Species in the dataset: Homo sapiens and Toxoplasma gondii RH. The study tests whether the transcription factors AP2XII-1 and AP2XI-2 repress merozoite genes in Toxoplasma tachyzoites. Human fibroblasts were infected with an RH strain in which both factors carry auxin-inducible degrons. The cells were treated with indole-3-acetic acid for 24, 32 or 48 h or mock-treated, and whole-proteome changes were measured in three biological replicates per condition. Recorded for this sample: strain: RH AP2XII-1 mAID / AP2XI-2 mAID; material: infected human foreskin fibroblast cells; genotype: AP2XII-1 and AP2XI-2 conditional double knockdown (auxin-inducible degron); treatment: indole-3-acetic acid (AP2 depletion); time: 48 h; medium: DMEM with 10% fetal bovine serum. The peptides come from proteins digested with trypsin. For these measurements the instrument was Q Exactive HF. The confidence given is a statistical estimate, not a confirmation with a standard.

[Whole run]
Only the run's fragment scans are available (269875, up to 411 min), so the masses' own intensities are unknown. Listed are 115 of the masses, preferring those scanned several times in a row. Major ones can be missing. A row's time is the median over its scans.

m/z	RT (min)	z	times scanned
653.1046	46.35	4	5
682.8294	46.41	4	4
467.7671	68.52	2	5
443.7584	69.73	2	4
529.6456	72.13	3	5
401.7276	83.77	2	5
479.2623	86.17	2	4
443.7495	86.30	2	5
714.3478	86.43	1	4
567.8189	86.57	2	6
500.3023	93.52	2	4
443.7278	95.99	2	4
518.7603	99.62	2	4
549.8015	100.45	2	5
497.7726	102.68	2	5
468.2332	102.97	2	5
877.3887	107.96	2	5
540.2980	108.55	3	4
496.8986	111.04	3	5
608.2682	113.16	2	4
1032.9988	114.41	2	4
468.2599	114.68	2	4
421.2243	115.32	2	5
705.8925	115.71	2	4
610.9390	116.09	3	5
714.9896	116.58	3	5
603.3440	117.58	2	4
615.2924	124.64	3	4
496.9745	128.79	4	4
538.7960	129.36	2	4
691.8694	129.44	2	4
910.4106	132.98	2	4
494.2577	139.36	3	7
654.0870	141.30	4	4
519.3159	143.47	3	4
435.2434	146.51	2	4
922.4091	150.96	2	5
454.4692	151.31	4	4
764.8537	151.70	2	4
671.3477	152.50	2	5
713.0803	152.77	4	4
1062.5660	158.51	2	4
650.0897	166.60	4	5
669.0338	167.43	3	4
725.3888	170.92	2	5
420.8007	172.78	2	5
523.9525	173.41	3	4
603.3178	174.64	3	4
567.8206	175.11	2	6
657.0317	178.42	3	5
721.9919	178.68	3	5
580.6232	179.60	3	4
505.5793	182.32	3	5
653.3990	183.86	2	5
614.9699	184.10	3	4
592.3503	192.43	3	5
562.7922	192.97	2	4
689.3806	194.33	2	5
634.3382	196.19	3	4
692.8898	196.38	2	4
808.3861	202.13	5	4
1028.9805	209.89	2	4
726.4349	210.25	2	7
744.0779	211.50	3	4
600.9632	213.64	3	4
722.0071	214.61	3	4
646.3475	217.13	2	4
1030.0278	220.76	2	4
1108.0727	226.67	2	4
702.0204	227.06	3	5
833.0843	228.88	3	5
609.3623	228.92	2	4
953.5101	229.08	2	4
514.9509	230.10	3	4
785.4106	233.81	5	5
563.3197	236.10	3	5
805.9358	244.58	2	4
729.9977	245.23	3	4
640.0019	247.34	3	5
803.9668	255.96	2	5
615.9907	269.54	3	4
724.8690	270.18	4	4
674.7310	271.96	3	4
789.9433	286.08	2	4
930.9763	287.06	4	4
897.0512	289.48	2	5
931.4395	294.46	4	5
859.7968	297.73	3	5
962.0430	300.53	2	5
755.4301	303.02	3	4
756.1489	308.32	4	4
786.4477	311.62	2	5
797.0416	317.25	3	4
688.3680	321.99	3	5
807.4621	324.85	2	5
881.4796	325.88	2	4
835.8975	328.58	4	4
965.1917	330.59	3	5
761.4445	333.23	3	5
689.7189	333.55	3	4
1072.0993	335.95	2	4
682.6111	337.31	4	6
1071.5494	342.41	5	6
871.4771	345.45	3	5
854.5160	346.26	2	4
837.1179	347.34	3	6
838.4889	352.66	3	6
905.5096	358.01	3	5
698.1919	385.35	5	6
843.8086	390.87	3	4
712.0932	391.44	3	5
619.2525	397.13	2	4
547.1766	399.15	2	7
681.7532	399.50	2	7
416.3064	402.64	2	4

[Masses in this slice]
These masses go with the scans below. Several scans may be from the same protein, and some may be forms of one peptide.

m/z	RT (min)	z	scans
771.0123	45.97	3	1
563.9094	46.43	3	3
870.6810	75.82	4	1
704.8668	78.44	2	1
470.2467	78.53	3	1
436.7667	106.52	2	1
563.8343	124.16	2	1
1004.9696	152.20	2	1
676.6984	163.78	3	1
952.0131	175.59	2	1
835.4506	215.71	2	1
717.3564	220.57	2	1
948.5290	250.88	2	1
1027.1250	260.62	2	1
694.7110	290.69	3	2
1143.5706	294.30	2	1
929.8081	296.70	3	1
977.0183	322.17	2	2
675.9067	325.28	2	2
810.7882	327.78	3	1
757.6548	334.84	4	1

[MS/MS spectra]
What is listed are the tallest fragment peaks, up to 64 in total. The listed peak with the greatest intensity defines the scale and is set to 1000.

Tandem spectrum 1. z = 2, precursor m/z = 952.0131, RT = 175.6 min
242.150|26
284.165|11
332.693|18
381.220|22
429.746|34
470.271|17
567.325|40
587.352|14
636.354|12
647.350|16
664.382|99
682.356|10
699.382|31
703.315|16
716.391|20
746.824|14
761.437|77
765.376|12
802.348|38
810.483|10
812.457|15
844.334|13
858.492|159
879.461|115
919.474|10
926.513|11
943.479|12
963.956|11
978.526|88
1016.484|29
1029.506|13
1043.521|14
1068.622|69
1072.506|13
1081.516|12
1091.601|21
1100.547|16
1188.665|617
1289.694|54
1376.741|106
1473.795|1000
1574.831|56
Putative IDs:
  LAGSTPSTPLVYEVELAR - 99%
Source protein: 60S ribosomal export protein NMD3 (TGVEG_216480, A0A125YH63, Toxoplasma gondii)
Assignments: y13 1473.795, y10 1188.665, y7 879.461, y12 1376.741, y8 978.526, y14 1574.831, y11 1289.694, b3 242.150, y9 1091.601, y6 716.391, y4-H2O 470.271, y5 587.352, y11-H2O++ 636.354

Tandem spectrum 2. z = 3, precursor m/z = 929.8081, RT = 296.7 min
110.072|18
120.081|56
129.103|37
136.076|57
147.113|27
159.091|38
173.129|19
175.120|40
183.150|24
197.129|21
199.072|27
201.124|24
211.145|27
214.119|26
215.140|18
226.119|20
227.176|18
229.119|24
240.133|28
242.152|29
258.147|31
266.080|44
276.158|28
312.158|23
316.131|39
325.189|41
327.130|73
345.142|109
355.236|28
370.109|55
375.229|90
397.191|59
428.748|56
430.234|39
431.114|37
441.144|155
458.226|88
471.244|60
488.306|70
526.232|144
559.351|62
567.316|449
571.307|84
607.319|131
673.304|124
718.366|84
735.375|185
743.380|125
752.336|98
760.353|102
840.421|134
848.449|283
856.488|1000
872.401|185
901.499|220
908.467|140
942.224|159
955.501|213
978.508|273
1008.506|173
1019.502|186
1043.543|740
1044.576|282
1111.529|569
Putative IDs:
  DTQILTADGALNDDIDTLENVALVEK with an M+1 precursor - 85%
  none of these - 15%
Source protein: SART-1 domain-containing protein (BN1205_009570, B9QI06, Toxoplasma gondii)
Assignments: y8 901.499, b8-H2O 840.421, y11-NH3++ 607.319, b7 743.380, b3 345.142, y3 375.229, b4 458.226, b5 571.307, b3-H2O 327.130, y4 488.306, y5 559.351, a4 430.234, y1-H2O 129.103, y2-H2O 258.147, y2 276.158, y1 147.113, b2-H2O 199.072

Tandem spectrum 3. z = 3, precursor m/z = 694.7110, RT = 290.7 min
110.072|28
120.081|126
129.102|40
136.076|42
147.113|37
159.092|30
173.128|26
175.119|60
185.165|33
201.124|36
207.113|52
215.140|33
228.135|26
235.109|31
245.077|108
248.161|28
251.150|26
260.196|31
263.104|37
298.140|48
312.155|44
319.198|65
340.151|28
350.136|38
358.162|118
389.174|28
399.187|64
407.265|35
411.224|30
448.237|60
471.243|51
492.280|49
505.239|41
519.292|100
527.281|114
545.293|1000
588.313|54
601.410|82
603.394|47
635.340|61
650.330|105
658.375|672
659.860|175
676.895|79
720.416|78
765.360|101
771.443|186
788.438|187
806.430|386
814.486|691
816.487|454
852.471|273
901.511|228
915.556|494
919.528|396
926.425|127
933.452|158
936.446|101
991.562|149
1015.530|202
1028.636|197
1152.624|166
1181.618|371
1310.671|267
Putative IDs:
  KYNLSLSLFDEIIPEATK with an M+1 precursor - 99%
Source protein: CS domain-containing protein (TGVEG_290730, V4ZP12, Toxoplasma gondii)
Assignments: y5 545.293, y6 658.375, b8 919.528, b7 806.430, b10 1181.618, b11 1310.671, b8-H2O 901.511, y9 1015.530, b7-H2O 788.438, imm(F) 120.081, internal DEI 358.162, y5-H2O 527.281, internal DE 245.077, b4 519.292, y3 319.198, internal PEAT 399.187, y4 448.237, b5-H2O 588.313, internal DEII 471.243, internal PEA 298.140, imm(Y) 136.076, y1-H2O 129.102, internal FD 263.104, y1 147.113, internal LS 201.124, internal FD-CO 235.109, internal IPEA 411.224, y2 248.161, internal DEI-H2O 340.151, internal LS-CO 173.128, internal NL 228.135

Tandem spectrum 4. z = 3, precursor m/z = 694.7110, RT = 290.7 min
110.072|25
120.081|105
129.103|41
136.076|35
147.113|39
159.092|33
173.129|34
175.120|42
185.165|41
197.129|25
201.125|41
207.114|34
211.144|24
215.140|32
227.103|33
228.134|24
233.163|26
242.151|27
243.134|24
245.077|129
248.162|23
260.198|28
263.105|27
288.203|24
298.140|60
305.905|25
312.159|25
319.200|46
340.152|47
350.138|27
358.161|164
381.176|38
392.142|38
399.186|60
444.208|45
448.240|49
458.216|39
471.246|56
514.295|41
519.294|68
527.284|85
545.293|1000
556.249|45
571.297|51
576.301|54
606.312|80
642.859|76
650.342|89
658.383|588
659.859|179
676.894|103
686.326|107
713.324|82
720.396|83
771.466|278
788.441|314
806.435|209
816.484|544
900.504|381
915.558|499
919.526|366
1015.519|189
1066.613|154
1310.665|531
Putative IDs:
  KYNLSLSLFDEIIPEATK with an M+1 precursor - 99%
Source protein: CS domain-containing protein (TGVEG_290730, V4ZP12, Toxoplasma gondii)
Assignments: y5 545.293, y6 658.383, b11 1310.665, y8 900.504, b8 919.526, b7-H2O 788.441, y7 771.466, b7 806.435, y9 1015.519, internal DEI 358.161, b9 1066.613, internal DE 245.077, imm(F) 120.081, y5-H2O 527.284, b4 519.294, internal PEA 298.140, internal PEAT 399.186, internal DEII 471.246, y4 448.240, internal DEI-H2O 340.152, y3 319.200, y1-H2O 129.103, internal LS 201.125, y1 147.113, imm(Y) 136.076, internal LS-CO 173.129, internal PE 227.103, internal EI-CO 215.140, internal FD 263.105, internal EI 243.134, internal NL 228.134, internal IP 211.144, y2 248.162

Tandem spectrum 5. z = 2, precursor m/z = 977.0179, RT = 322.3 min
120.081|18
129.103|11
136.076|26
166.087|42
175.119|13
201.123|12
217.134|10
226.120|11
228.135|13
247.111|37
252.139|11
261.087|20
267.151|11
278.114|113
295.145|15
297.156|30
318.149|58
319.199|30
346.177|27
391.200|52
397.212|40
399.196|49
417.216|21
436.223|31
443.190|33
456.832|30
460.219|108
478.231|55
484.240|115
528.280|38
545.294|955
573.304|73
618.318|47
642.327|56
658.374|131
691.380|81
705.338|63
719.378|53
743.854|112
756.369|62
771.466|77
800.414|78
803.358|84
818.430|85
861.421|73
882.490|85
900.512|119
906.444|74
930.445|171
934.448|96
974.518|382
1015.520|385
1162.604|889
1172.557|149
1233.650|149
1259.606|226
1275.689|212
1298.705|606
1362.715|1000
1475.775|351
Putative IDs:
  YNLSLSLFDEIIPEATK - 99%
Source protein: CS domain-containing protein (TGVEG_290730, V4ZP12, Toxoplasma gondii)
Assignments: y12 1362.715, y5 545.294, y10 1162.604, y9 1015.520, y11 1275.689, y6 658.374, y8 900.512, b2 278.114, b4-H2O 460.219, y8-H2O 882.490, y7 771.466, b5-H2O 573.304, b4 478.231, b3 391.200, y3 319.199, imm(Y) 136.076, b2-NH3 261.087, imm(F) 120.081, internal NL 228.135, internal LS 201.123, y1-H2O 129.103

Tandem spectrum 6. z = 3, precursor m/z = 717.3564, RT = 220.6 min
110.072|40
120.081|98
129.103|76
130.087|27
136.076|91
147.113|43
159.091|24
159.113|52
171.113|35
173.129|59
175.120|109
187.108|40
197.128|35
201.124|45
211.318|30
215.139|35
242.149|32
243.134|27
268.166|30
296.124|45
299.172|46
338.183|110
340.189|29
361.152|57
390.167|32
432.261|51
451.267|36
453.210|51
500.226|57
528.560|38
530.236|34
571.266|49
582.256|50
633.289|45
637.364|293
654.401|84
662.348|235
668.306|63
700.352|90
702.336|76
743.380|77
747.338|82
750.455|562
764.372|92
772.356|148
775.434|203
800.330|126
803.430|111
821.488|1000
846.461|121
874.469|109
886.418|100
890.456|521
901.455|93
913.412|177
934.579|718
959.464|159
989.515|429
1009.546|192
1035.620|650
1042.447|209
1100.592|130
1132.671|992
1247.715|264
Putative IDs:
  SIC(cam)LSC(cam)LAQQVDITEGISR - 90%
Source protein: 60S ribosomal export protein NMD3 (TGVEG_216480, A0A125YH63, Toxoplasma gondii)
Assignments: y8 890.456, y9 989.515, y6 662.348, y7 775.434, y1 175.120, a2 173.129, b3 361.152, y4 432.261, b2 201.124

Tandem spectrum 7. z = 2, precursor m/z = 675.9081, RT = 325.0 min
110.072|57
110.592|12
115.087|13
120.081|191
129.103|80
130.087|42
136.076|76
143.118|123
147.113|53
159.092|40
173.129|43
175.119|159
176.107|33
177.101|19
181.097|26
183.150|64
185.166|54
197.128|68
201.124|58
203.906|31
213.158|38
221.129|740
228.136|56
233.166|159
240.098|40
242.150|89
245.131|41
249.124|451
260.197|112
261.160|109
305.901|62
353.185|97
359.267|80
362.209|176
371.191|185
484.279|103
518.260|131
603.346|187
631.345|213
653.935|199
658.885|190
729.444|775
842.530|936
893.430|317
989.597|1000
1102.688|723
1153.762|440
Putative IDs:
  TFLFLEQLVLK - 99%
Source protein: 60S ribosomal export protein NMD3 (TGVEG_216480, A0A125YH63, Toxoplasma gondii)
Assignments: y8 989.597, y7 842.530, y6 729.444, a2 221.129, y9 1102.688, b2 249.124, imm(F) 120.081, internal LEQ 371.191, b3 362.209, internal FL-CO 233.166, internal FLEQ 518.260, y2 260.197, internal FL 261.160, internal LEQL 484.279, internal LEQ-H2O 353.185, internal QL 242.150, y3 359.267, y1-H2O 129.103, internal LV-CO 185.166, y1 147.113, y1-NH3 130.087, internal LV 213.158

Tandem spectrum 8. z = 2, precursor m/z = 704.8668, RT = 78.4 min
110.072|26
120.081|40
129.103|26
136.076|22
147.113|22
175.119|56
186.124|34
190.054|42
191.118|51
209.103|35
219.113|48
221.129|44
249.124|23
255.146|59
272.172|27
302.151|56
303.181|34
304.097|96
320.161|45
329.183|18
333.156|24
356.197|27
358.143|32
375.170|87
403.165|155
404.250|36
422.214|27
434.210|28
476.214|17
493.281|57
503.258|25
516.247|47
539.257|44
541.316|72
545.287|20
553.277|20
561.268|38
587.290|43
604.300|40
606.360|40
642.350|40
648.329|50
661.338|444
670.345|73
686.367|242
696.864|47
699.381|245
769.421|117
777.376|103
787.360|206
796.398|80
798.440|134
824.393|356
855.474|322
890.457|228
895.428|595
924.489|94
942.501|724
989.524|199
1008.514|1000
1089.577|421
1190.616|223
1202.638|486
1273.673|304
Putative IDs:
  AFTFSGVGTHSGIK - 99%
Source protein: CS domain-containing protein (TGVEG_290730, V4ZP12, Toxoplasma gondii)
Assignments: y10 942.501, y11 1089.577, y9 855.474, y7 699.381, y12 1190.616, y8 798.440, y10-H2O 924.489, y5 541.316, b3-H2O 302.151, a2 191.118, b2 219.113, b3 320.161, y12-NH3++ 587.290, y6 642.350, imm(F) 120.081, y4 404.250, imm(H) 110.072, y1-H2O 129.103, y1 147.113, y11++ 545.287

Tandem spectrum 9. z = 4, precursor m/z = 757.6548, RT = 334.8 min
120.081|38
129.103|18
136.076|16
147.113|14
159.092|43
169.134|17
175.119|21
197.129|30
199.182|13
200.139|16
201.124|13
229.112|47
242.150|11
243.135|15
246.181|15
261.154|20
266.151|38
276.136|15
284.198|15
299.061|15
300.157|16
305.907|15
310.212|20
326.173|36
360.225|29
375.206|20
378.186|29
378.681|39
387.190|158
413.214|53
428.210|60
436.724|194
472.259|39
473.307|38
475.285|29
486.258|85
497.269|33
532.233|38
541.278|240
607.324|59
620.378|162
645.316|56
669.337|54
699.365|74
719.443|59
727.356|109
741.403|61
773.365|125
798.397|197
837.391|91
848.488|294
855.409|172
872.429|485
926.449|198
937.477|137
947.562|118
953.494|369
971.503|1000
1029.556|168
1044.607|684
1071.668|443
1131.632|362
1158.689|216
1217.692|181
Putative IDs:
  QHHEIQVVPPAFQWAQSPVEVFLNVK - 99%
Source protein: CS domain-containing protein (TGVEG_290730, V4ZP12, Toxoplasma gondii)
Assignments: b8 971.503, y9 1044.607, b7 872.429, b8-H2O 953.494, y10 1131.632, y7 848.488, internal PPAFQ 541.278, b7++ 436.724, b7-NH3 855.409, y5 620.378, b6++ 387.190, b6 773.365, y8 947.562, internal PPAFQW 727.356, b8++ 486.258, b7-NH3++ 428.210, y6 719.443, b5 645.316, imm(W) 159.092, b6-NH3++ 378.681, y4 473.307, internal PPA 266.151, imm(F) 120.081, b4 532.233, internal PVE 326.173, internal VP 197.129, b6-H2O++ 378.186, y3 360.225, internal FLN 375.206, y1-H2O 129.103, internal VP-CO 169.134, internal FQ 276.136, internal EI 243.135, y2 246.181, y1 147.113, internal IQ 242.150

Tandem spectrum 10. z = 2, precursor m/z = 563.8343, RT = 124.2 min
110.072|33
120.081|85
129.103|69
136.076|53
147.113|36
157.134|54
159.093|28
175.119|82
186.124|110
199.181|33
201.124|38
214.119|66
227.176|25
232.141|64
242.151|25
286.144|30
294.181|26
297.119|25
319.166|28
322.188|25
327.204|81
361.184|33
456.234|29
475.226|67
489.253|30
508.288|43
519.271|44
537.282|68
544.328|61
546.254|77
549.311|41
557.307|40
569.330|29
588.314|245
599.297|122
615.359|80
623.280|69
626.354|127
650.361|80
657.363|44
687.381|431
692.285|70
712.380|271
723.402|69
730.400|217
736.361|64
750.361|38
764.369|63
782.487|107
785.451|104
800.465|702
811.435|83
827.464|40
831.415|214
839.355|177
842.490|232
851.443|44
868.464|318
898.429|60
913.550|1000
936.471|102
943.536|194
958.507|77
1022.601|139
Putative IDs:
  NVLLVLQDGR - 99%
Source protein: NOL1/NOP2/sun family protein (BN1205_043380, B9QF39, Toxoplasma gondii)
Assignments: y8 913.550, y7 800.465, y6 687.381, y5 588.314, a2 186.124, y1 175.119, b3 327.204, y4 475.226, b2 214.119, y2 232.141, internal LL-CO 199.181, y5-NH3++ 286.144, internal LQ 242.151, internal LL 227.176

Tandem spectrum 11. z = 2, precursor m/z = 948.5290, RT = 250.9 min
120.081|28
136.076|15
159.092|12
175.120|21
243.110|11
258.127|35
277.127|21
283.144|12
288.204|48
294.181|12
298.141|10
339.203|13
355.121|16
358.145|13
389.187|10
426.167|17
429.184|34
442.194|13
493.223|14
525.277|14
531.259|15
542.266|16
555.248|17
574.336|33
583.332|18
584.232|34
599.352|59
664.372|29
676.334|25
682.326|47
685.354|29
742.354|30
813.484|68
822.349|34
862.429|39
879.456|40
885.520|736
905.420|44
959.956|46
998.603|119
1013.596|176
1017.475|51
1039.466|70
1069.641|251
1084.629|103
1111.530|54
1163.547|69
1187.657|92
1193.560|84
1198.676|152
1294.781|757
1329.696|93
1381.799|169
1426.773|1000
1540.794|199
Putative IDs:
  LLQNPMEALPTLSALQR with an M+1 precursor - 98%
Source protein: SART-1 domain-containing protein (BN1205_009570, B9QI06, Toxoplasma gondii)
Assignments: y13 1426.773, y8 885.520, y10 1069.641, y11 1198.676, y9 998.603, b8-H2O 879.456, internal PMEA 429.184, y5 574.336, y1 175.120, internal PMEAL 542.266, internal PME 358.145, internal QN 243.110

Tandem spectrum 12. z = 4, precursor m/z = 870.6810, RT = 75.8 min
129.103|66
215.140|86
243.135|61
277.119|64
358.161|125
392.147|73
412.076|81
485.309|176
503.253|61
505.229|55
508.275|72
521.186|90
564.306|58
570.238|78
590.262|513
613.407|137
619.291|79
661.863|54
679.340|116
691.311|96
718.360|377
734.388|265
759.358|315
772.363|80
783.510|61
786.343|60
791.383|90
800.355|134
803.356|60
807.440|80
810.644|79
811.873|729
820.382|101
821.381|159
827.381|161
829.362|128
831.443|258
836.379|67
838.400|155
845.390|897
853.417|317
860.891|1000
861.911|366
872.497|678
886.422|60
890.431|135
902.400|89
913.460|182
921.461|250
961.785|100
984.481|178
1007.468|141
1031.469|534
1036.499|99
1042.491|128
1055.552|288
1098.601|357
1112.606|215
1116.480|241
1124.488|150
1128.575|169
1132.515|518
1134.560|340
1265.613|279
Putative IDs:
  ELLGGKPQEEEEGEEKETPLEDDDGIKPAAVK - 90%
Source protein: SART-1 domain-containing protein (BN1205_009570, B9QI06, Toxoplasma gondii)
Assignments: b28+++ 1031.469, y14++ 734.388, y5 485.309, y11 1128.575, y6 613.407, a2 215.140, y1-H2O 129.103, y8 783.510, b2 243.135, y24+++ 886.422

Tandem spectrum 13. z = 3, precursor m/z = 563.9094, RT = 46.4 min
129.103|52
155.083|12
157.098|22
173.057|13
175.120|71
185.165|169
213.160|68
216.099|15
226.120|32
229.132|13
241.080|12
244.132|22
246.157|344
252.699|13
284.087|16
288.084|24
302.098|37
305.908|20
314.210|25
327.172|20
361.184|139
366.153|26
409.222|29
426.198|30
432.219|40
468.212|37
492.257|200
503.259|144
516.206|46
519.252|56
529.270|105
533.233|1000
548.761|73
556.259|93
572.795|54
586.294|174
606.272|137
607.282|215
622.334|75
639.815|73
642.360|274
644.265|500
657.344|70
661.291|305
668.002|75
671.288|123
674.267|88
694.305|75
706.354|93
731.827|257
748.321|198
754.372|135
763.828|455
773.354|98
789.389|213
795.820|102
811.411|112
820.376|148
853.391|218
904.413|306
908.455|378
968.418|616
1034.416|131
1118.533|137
Putative IDs: unidentified

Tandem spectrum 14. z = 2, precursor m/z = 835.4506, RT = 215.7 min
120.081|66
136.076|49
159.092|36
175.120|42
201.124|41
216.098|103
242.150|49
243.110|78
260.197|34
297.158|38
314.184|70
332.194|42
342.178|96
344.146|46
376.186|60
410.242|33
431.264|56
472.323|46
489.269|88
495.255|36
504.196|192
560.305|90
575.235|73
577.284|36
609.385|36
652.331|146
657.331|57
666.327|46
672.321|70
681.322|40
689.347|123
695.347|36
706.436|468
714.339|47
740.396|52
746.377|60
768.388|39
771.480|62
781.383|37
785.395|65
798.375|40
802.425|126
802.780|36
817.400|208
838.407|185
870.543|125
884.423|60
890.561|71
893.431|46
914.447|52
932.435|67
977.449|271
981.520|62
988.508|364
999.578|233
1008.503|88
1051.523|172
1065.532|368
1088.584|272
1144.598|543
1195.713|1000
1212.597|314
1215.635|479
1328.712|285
Putative IDs:
  DLDEPVEVQIELLR with an M+2 precursor - 60%
  none of these - 40%
Source protein: SART-1 domain-containing protein (BN1205_009570, B9QI06, Toxoplasma gondii), if the peptide is right
Assignments: y10 1195.713, y8 999.578, y7 870.543, y6 771.480, b3 344.146, y1 175.120, a2 201.124

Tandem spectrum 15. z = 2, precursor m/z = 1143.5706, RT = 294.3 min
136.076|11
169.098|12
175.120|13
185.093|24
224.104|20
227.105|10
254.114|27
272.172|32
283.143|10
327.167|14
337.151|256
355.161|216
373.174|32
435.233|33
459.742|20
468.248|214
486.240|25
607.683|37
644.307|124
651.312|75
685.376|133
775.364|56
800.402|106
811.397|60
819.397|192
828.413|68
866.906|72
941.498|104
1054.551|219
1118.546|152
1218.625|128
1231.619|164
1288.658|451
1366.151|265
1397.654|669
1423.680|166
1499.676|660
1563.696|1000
Putative IDs: no reliable match

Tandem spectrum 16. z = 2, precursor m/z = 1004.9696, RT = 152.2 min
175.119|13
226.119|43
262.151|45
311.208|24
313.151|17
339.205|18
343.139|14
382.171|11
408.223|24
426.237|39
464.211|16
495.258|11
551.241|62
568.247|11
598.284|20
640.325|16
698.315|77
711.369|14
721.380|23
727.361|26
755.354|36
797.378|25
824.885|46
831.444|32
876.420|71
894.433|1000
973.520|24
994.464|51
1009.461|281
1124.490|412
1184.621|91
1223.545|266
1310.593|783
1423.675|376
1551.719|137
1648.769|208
Putative IDs:
  WSSPGALSVDDPVFSSDSR - 99%
Source protein: CS domain-containing protein (TGVEG_290730, V4ZP12, Toxoplasma gondii)
Assignments: y8 894.433, y12 1310.593, y10 1124.490, y13 1423.675, y9 1009.461, y11 1223.545, y16 1648.769, y15 1551.719, y6 698.315, y8-H2O 876.420, y5 551.241, y16++ 824.885, y2 262.151, internal PGA 226.119, internal PGALS 426.237, y7 797.378, internal PGAL 339.205, internal SPGA 313.151, y4 464.211, b3-H2O 343.139, y1 175.119, b6-H2O 568.247

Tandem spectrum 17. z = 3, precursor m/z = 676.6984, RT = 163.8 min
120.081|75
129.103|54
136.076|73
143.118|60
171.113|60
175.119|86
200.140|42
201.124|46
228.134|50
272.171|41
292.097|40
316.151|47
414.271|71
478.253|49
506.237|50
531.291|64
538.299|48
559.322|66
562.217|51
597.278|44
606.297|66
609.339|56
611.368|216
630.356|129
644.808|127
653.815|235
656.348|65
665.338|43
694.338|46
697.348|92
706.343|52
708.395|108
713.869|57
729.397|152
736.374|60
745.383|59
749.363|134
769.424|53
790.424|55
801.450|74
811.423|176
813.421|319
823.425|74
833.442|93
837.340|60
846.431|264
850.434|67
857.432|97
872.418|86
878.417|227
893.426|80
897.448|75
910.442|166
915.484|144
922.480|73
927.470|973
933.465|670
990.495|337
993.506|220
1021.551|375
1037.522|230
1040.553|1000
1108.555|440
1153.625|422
Putative IDs:
  QIVLESHLADVDVAYTVR - 90%
Source protein: CS domain-containing protein (TGVEG_290730, V4ZP12, Toxoplasma gondii)
Assignments: b17++ 927.470, y10 1108.555, y9 1037.522, y6 708.395, y1 175.119, y7 823.425, imm(Y) 136.076, y8 922.480, y5 609.339, b7-NH3 790.424, y4 538.299

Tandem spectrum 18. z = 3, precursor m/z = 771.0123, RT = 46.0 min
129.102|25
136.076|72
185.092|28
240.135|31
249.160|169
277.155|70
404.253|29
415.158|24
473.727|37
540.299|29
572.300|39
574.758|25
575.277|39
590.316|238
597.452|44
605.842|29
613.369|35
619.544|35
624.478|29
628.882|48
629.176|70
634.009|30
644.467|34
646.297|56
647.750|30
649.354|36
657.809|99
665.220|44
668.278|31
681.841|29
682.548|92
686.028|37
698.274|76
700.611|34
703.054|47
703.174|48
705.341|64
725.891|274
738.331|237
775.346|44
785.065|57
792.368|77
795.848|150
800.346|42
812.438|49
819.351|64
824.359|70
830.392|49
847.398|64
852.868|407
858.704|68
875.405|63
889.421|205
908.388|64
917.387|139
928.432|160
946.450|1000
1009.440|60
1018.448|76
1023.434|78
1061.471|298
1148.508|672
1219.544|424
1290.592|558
Putative IDs:
  YLTTEGGNGQAASDGPSDGEKEK - 90%
Source protein: CS domain-containing protein (TGVEG_290730, V4ZP12, Toxoplasma gondii)
Assignments: y9 946.450, y11 1148.508, y13 1290.592, y12 1219.544, y10 1061.471, y5 590.316, y15++ 738.331, y8 889.421, a2 249.160, y9-H2O 928.432, y7 792.368, b21++ 1018.448, imm(Y) 136.076, b2 277.155, y6 705.341, b8-NH3 819.351, y19-NH3++ 908.388, b9-H2O 875.405, b21-H2O++ 1009.440, y7-NH3 775.346, y5-H2O 572.300, y9++ 473.727, y3 404.253, internal PS 185.092, y11++ 574.758, y1-H2O 129.102

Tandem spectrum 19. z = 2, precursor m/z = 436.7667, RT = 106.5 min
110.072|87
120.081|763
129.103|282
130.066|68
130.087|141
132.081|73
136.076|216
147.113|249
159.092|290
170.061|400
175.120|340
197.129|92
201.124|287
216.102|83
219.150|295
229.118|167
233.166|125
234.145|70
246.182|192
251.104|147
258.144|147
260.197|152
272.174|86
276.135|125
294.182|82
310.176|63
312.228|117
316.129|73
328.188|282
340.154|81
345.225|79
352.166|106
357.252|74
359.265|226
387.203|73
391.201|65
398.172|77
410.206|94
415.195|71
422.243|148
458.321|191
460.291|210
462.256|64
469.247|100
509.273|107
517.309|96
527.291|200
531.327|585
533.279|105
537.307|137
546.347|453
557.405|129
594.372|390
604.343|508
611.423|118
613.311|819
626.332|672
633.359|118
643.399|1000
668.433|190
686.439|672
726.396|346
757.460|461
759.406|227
Putative IDs:
  WEVVIVK - 99%
Source protein: 60S ribosomal export protein NMD3 (TGVEG_216480, A0A125YH63, Toxoplasma gondii)
Assignments: y6 686.439, imm(W) 159.092, y1-H2O 129.103, y1 147.113, y3 359.265, y2 246.182, y6-H2O 668.433, y1-NH3 130.087, y5 557.405, b2 316.129, a3 387.203, b3 415.195

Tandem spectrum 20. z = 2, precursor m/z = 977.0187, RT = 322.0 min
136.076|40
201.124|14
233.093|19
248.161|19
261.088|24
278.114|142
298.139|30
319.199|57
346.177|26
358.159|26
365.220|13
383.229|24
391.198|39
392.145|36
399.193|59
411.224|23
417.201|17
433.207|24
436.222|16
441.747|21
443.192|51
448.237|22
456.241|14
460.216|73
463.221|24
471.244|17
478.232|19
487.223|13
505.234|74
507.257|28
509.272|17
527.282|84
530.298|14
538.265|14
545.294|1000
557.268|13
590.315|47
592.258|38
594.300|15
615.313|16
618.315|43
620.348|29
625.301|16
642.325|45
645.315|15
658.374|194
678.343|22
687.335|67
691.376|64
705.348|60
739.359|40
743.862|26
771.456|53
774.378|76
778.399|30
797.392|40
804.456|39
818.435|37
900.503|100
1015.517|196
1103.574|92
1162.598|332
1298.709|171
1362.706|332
The same precursor as scan 5 and at about the same time. Recurring here: that scan's y3, y5, y6, y7, y8, y9, y10 and y12.
Putative IDs:
  YNLSLSLFDEIIPEATK - 99%
Source protein: CS domain-containing protein (TGVEG_290730, V4ZP12, Toxoplasma gondii)
Assignments: y5 545.294, y10 1162.598, y12 1362.706, y9 1015.517, y6 658.374, b2 278.114, y8 900.503, y5-H2O 527.282, b4-H2O 460.216, y3 319.199, y7 771.456, imm(Y) 136.076, b3 391.198, internal FDE 392.145, internal PEA 298.139, internal DEI 358.159, b2-NH3 261.088, internal SLFD 463.221, internal IPEA 411.224, y4 448.237, b6 678.343, y8-H2O++ 441.747, y2 248.161, b4 478.232, internal DEII 471.244, internal LS 201.124
Probably mixed in: YGVKPHDIFEANDLFENTNHTQVQSTLLALASMAK (4+), giving y4 436.222, y5 507.257, y7 691.376, b7 797.392

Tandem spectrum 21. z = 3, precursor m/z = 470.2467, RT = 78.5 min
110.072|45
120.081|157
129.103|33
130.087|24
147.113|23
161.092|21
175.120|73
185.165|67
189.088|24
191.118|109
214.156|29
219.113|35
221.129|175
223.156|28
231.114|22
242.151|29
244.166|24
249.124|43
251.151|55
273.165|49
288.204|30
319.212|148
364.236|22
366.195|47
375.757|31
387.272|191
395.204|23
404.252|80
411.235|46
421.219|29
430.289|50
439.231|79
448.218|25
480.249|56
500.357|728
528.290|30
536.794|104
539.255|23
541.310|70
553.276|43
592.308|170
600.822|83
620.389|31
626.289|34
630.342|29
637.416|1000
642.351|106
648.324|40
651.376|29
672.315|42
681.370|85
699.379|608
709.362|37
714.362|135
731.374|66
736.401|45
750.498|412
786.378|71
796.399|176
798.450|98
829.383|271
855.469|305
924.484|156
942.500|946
The same neutral mass as scan 8, in a different charge state and at about the same time. Shared peaks include that scan's b2, y1, y4, y5, y7, y8, y9 and y10.
Putative IDs:
  AFTFSGVGTHSGIK - 99%
Source protein: CS domain-containing protein (TGVEG_290730, V4ZP12, Toxoplasma gondii)
Assignments: y10 942.500, y7 699.379, y9 855.469, imm(F) 120.081, y10-H2O 924.484, a2 191.118, y8 798.450, y7-H2O 681.370, y4 404.252, y5 541.310, imm(H) 110.072, b2 219.113, y1-H2O 129.103, y1-NH3 130.087, y1 147.113, internal VGTH 395.204

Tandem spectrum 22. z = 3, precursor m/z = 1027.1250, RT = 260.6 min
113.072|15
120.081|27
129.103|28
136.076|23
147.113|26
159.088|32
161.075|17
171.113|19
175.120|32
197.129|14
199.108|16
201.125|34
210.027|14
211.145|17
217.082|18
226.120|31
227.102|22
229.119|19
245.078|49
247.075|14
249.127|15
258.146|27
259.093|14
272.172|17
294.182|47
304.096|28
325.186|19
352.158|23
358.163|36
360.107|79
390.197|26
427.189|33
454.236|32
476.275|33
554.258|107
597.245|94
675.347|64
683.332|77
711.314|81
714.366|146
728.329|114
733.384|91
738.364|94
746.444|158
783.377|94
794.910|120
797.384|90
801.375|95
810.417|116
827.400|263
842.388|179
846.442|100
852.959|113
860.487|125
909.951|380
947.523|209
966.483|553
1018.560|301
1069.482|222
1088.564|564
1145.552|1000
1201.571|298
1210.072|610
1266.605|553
Putative IDs:
  GMDEDLEDNELDDLSAADRELQESLEK - 90%
Source protein: SART-1 domain-containing protein (BN1205_009570, B9QI06, Toxoplasma gondii)
Assignments: y20++ 1145.552, y21++ 1210.072, y22++ 1266.605, y17++ 966.483, y16++ 909.951, y14++ 794.910, y7 846.442, y13++ 738.364, y6 733.384, internal DED 360.107, internal DE 245.078, internal EDL 358.163, internal LS 201.125, y4 476.275, y1-H2O 129.103, b3 304.096, y2-H2O 258.146, y1 147.113, internal DL 229.119, internal ES 217.082, a2 161.075, internal MD 247.075

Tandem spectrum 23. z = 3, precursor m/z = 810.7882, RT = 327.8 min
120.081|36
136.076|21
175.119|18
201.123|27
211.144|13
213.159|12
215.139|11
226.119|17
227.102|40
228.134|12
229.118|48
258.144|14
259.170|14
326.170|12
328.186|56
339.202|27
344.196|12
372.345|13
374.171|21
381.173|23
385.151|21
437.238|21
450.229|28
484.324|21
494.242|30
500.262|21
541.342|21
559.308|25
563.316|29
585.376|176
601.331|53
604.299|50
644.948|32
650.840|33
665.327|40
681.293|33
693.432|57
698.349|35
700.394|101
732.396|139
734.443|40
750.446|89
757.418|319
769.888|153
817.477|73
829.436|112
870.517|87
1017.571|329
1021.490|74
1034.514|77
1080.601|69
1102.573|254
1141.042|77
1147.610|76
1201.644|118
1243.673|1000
Putative IDs: no peptide assigned
Seems to contain ions of: QQPLLLGPPEIPEFLGDTPLVR (3+), giving y1 175.119, y4 484.324, y5 585.376, b6 693.432, y6 700.394, b7 750.446, y7 757.418, y9 1017.571, y11 1243.673

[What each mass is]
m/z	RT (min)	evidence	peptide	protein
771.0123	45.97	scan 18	YLTTEGGNGQAASDGPSDGEKEK	CS domain-containing protein (V4ZP12)
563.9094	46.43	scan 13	unlabelled	-
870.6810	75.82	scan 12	ELLGGKPQEEEEGEEKETPLEDDDGIKPAAVK	SART-1 domain-containing protein (B9QI06)
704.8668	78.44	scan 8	AFTFSGVGTHSGIK	CS domain-containing protein (V4ZP12)
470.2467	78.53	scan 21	AFTFSGVGTHSGIK	CS domain-containing protein (V4ZP12)
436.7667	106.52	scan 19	WEVVIVK	60S ribosomal export protein NMD3 (A0A125YH63)
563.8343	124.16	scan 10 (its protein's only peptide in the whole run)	NVLLVLQDGR	NOL1/NOP2/sun family protein (B9QF39) (rests on one peptide)
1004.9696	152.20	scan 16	WSSPGALSVDDPVFSSDSR	CS domain-containing protein (V4ZP12)
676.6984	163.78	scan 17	QIVLESHLADVDVAYTVR	CS domain-containing protein (V4ZP12)
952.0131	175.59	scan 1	LAGSTPSTPLVYEVELAR	60S ribosomal export protein NMD3 (A0A125YH63)
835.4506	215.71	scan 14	DLDEPVEVQIELLR with an M+2 precursor (uncertain)	SART-1 domain-containing protein (B9QI06), if the peptide is right
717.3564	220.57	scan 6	SIC(cam)LSC(cam)LAQQVDITEGISR	60S ribosomal export protein NMD3 (A0A125YH63)
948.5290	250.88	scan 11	LLQNPMEALPTLSALQR with an M+1 precursor	SART-1 domain-containing protein (B9QI06)
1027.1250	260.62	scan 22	GMDEDLEDNELDDLSAADRELQESLEK	SART-1 domain-containing protein (B9QI06)
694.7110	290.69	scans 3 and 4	KYNLSLSLFDEIIPEATK with an M+1 precursor	CS domain-containing protein (V4ZP12)
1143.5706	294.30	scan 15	unlabelled	-
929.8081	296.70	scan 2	DTQILTADGALNDDIDTLENVALVEK with an M+1 precursor	SART-1 domain-containing protein (B9QI06)
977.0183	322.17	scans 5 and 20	YNLSLSLFDEIIPEATK	CS domain-containing protein (V4ZP12)
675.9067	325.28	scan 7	TFLFLEQLVLK	60S ribosomal export protein NMD3 (A0A125YH63)
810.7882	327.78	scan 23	unlabelled	-
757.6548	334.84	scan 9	QHHEIQVVPPAFQWAQSPVEVFLNVK	CS domain-containing protein (V4ZP12)

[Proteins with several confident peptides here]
- Scans 1, 6, 7 and 19: 4 peptides of 60S ribosomal export protein NMD3 (TGVEG_216480, A0A125YH63, Toxoplasma gondii). These scans cover residues 44-62, 184-194, 450-467 and 573-579 of its 799 residues.
- Scans 2, 11, 12 and 22: 4 peptides of SART-1 domain-containing protein (BN1205_009570, B9QI06, Toxoplasma gondii). These scans cover residues 206-231, 405-436, 529-555 and 826-842 of its 861 residues. Scan 14 may belong here too.
- Scans 3, 4, 5, 8, 9, 16, 17, 18, 20 and 21: 7 peptides of CS domain-containing protein (TGVEG_290730, V4ZP12, Toxoplasma gondii). These scans cover residues 175-192, 212-237, 242-274, 276-293 and 353-375 of its 383 residues.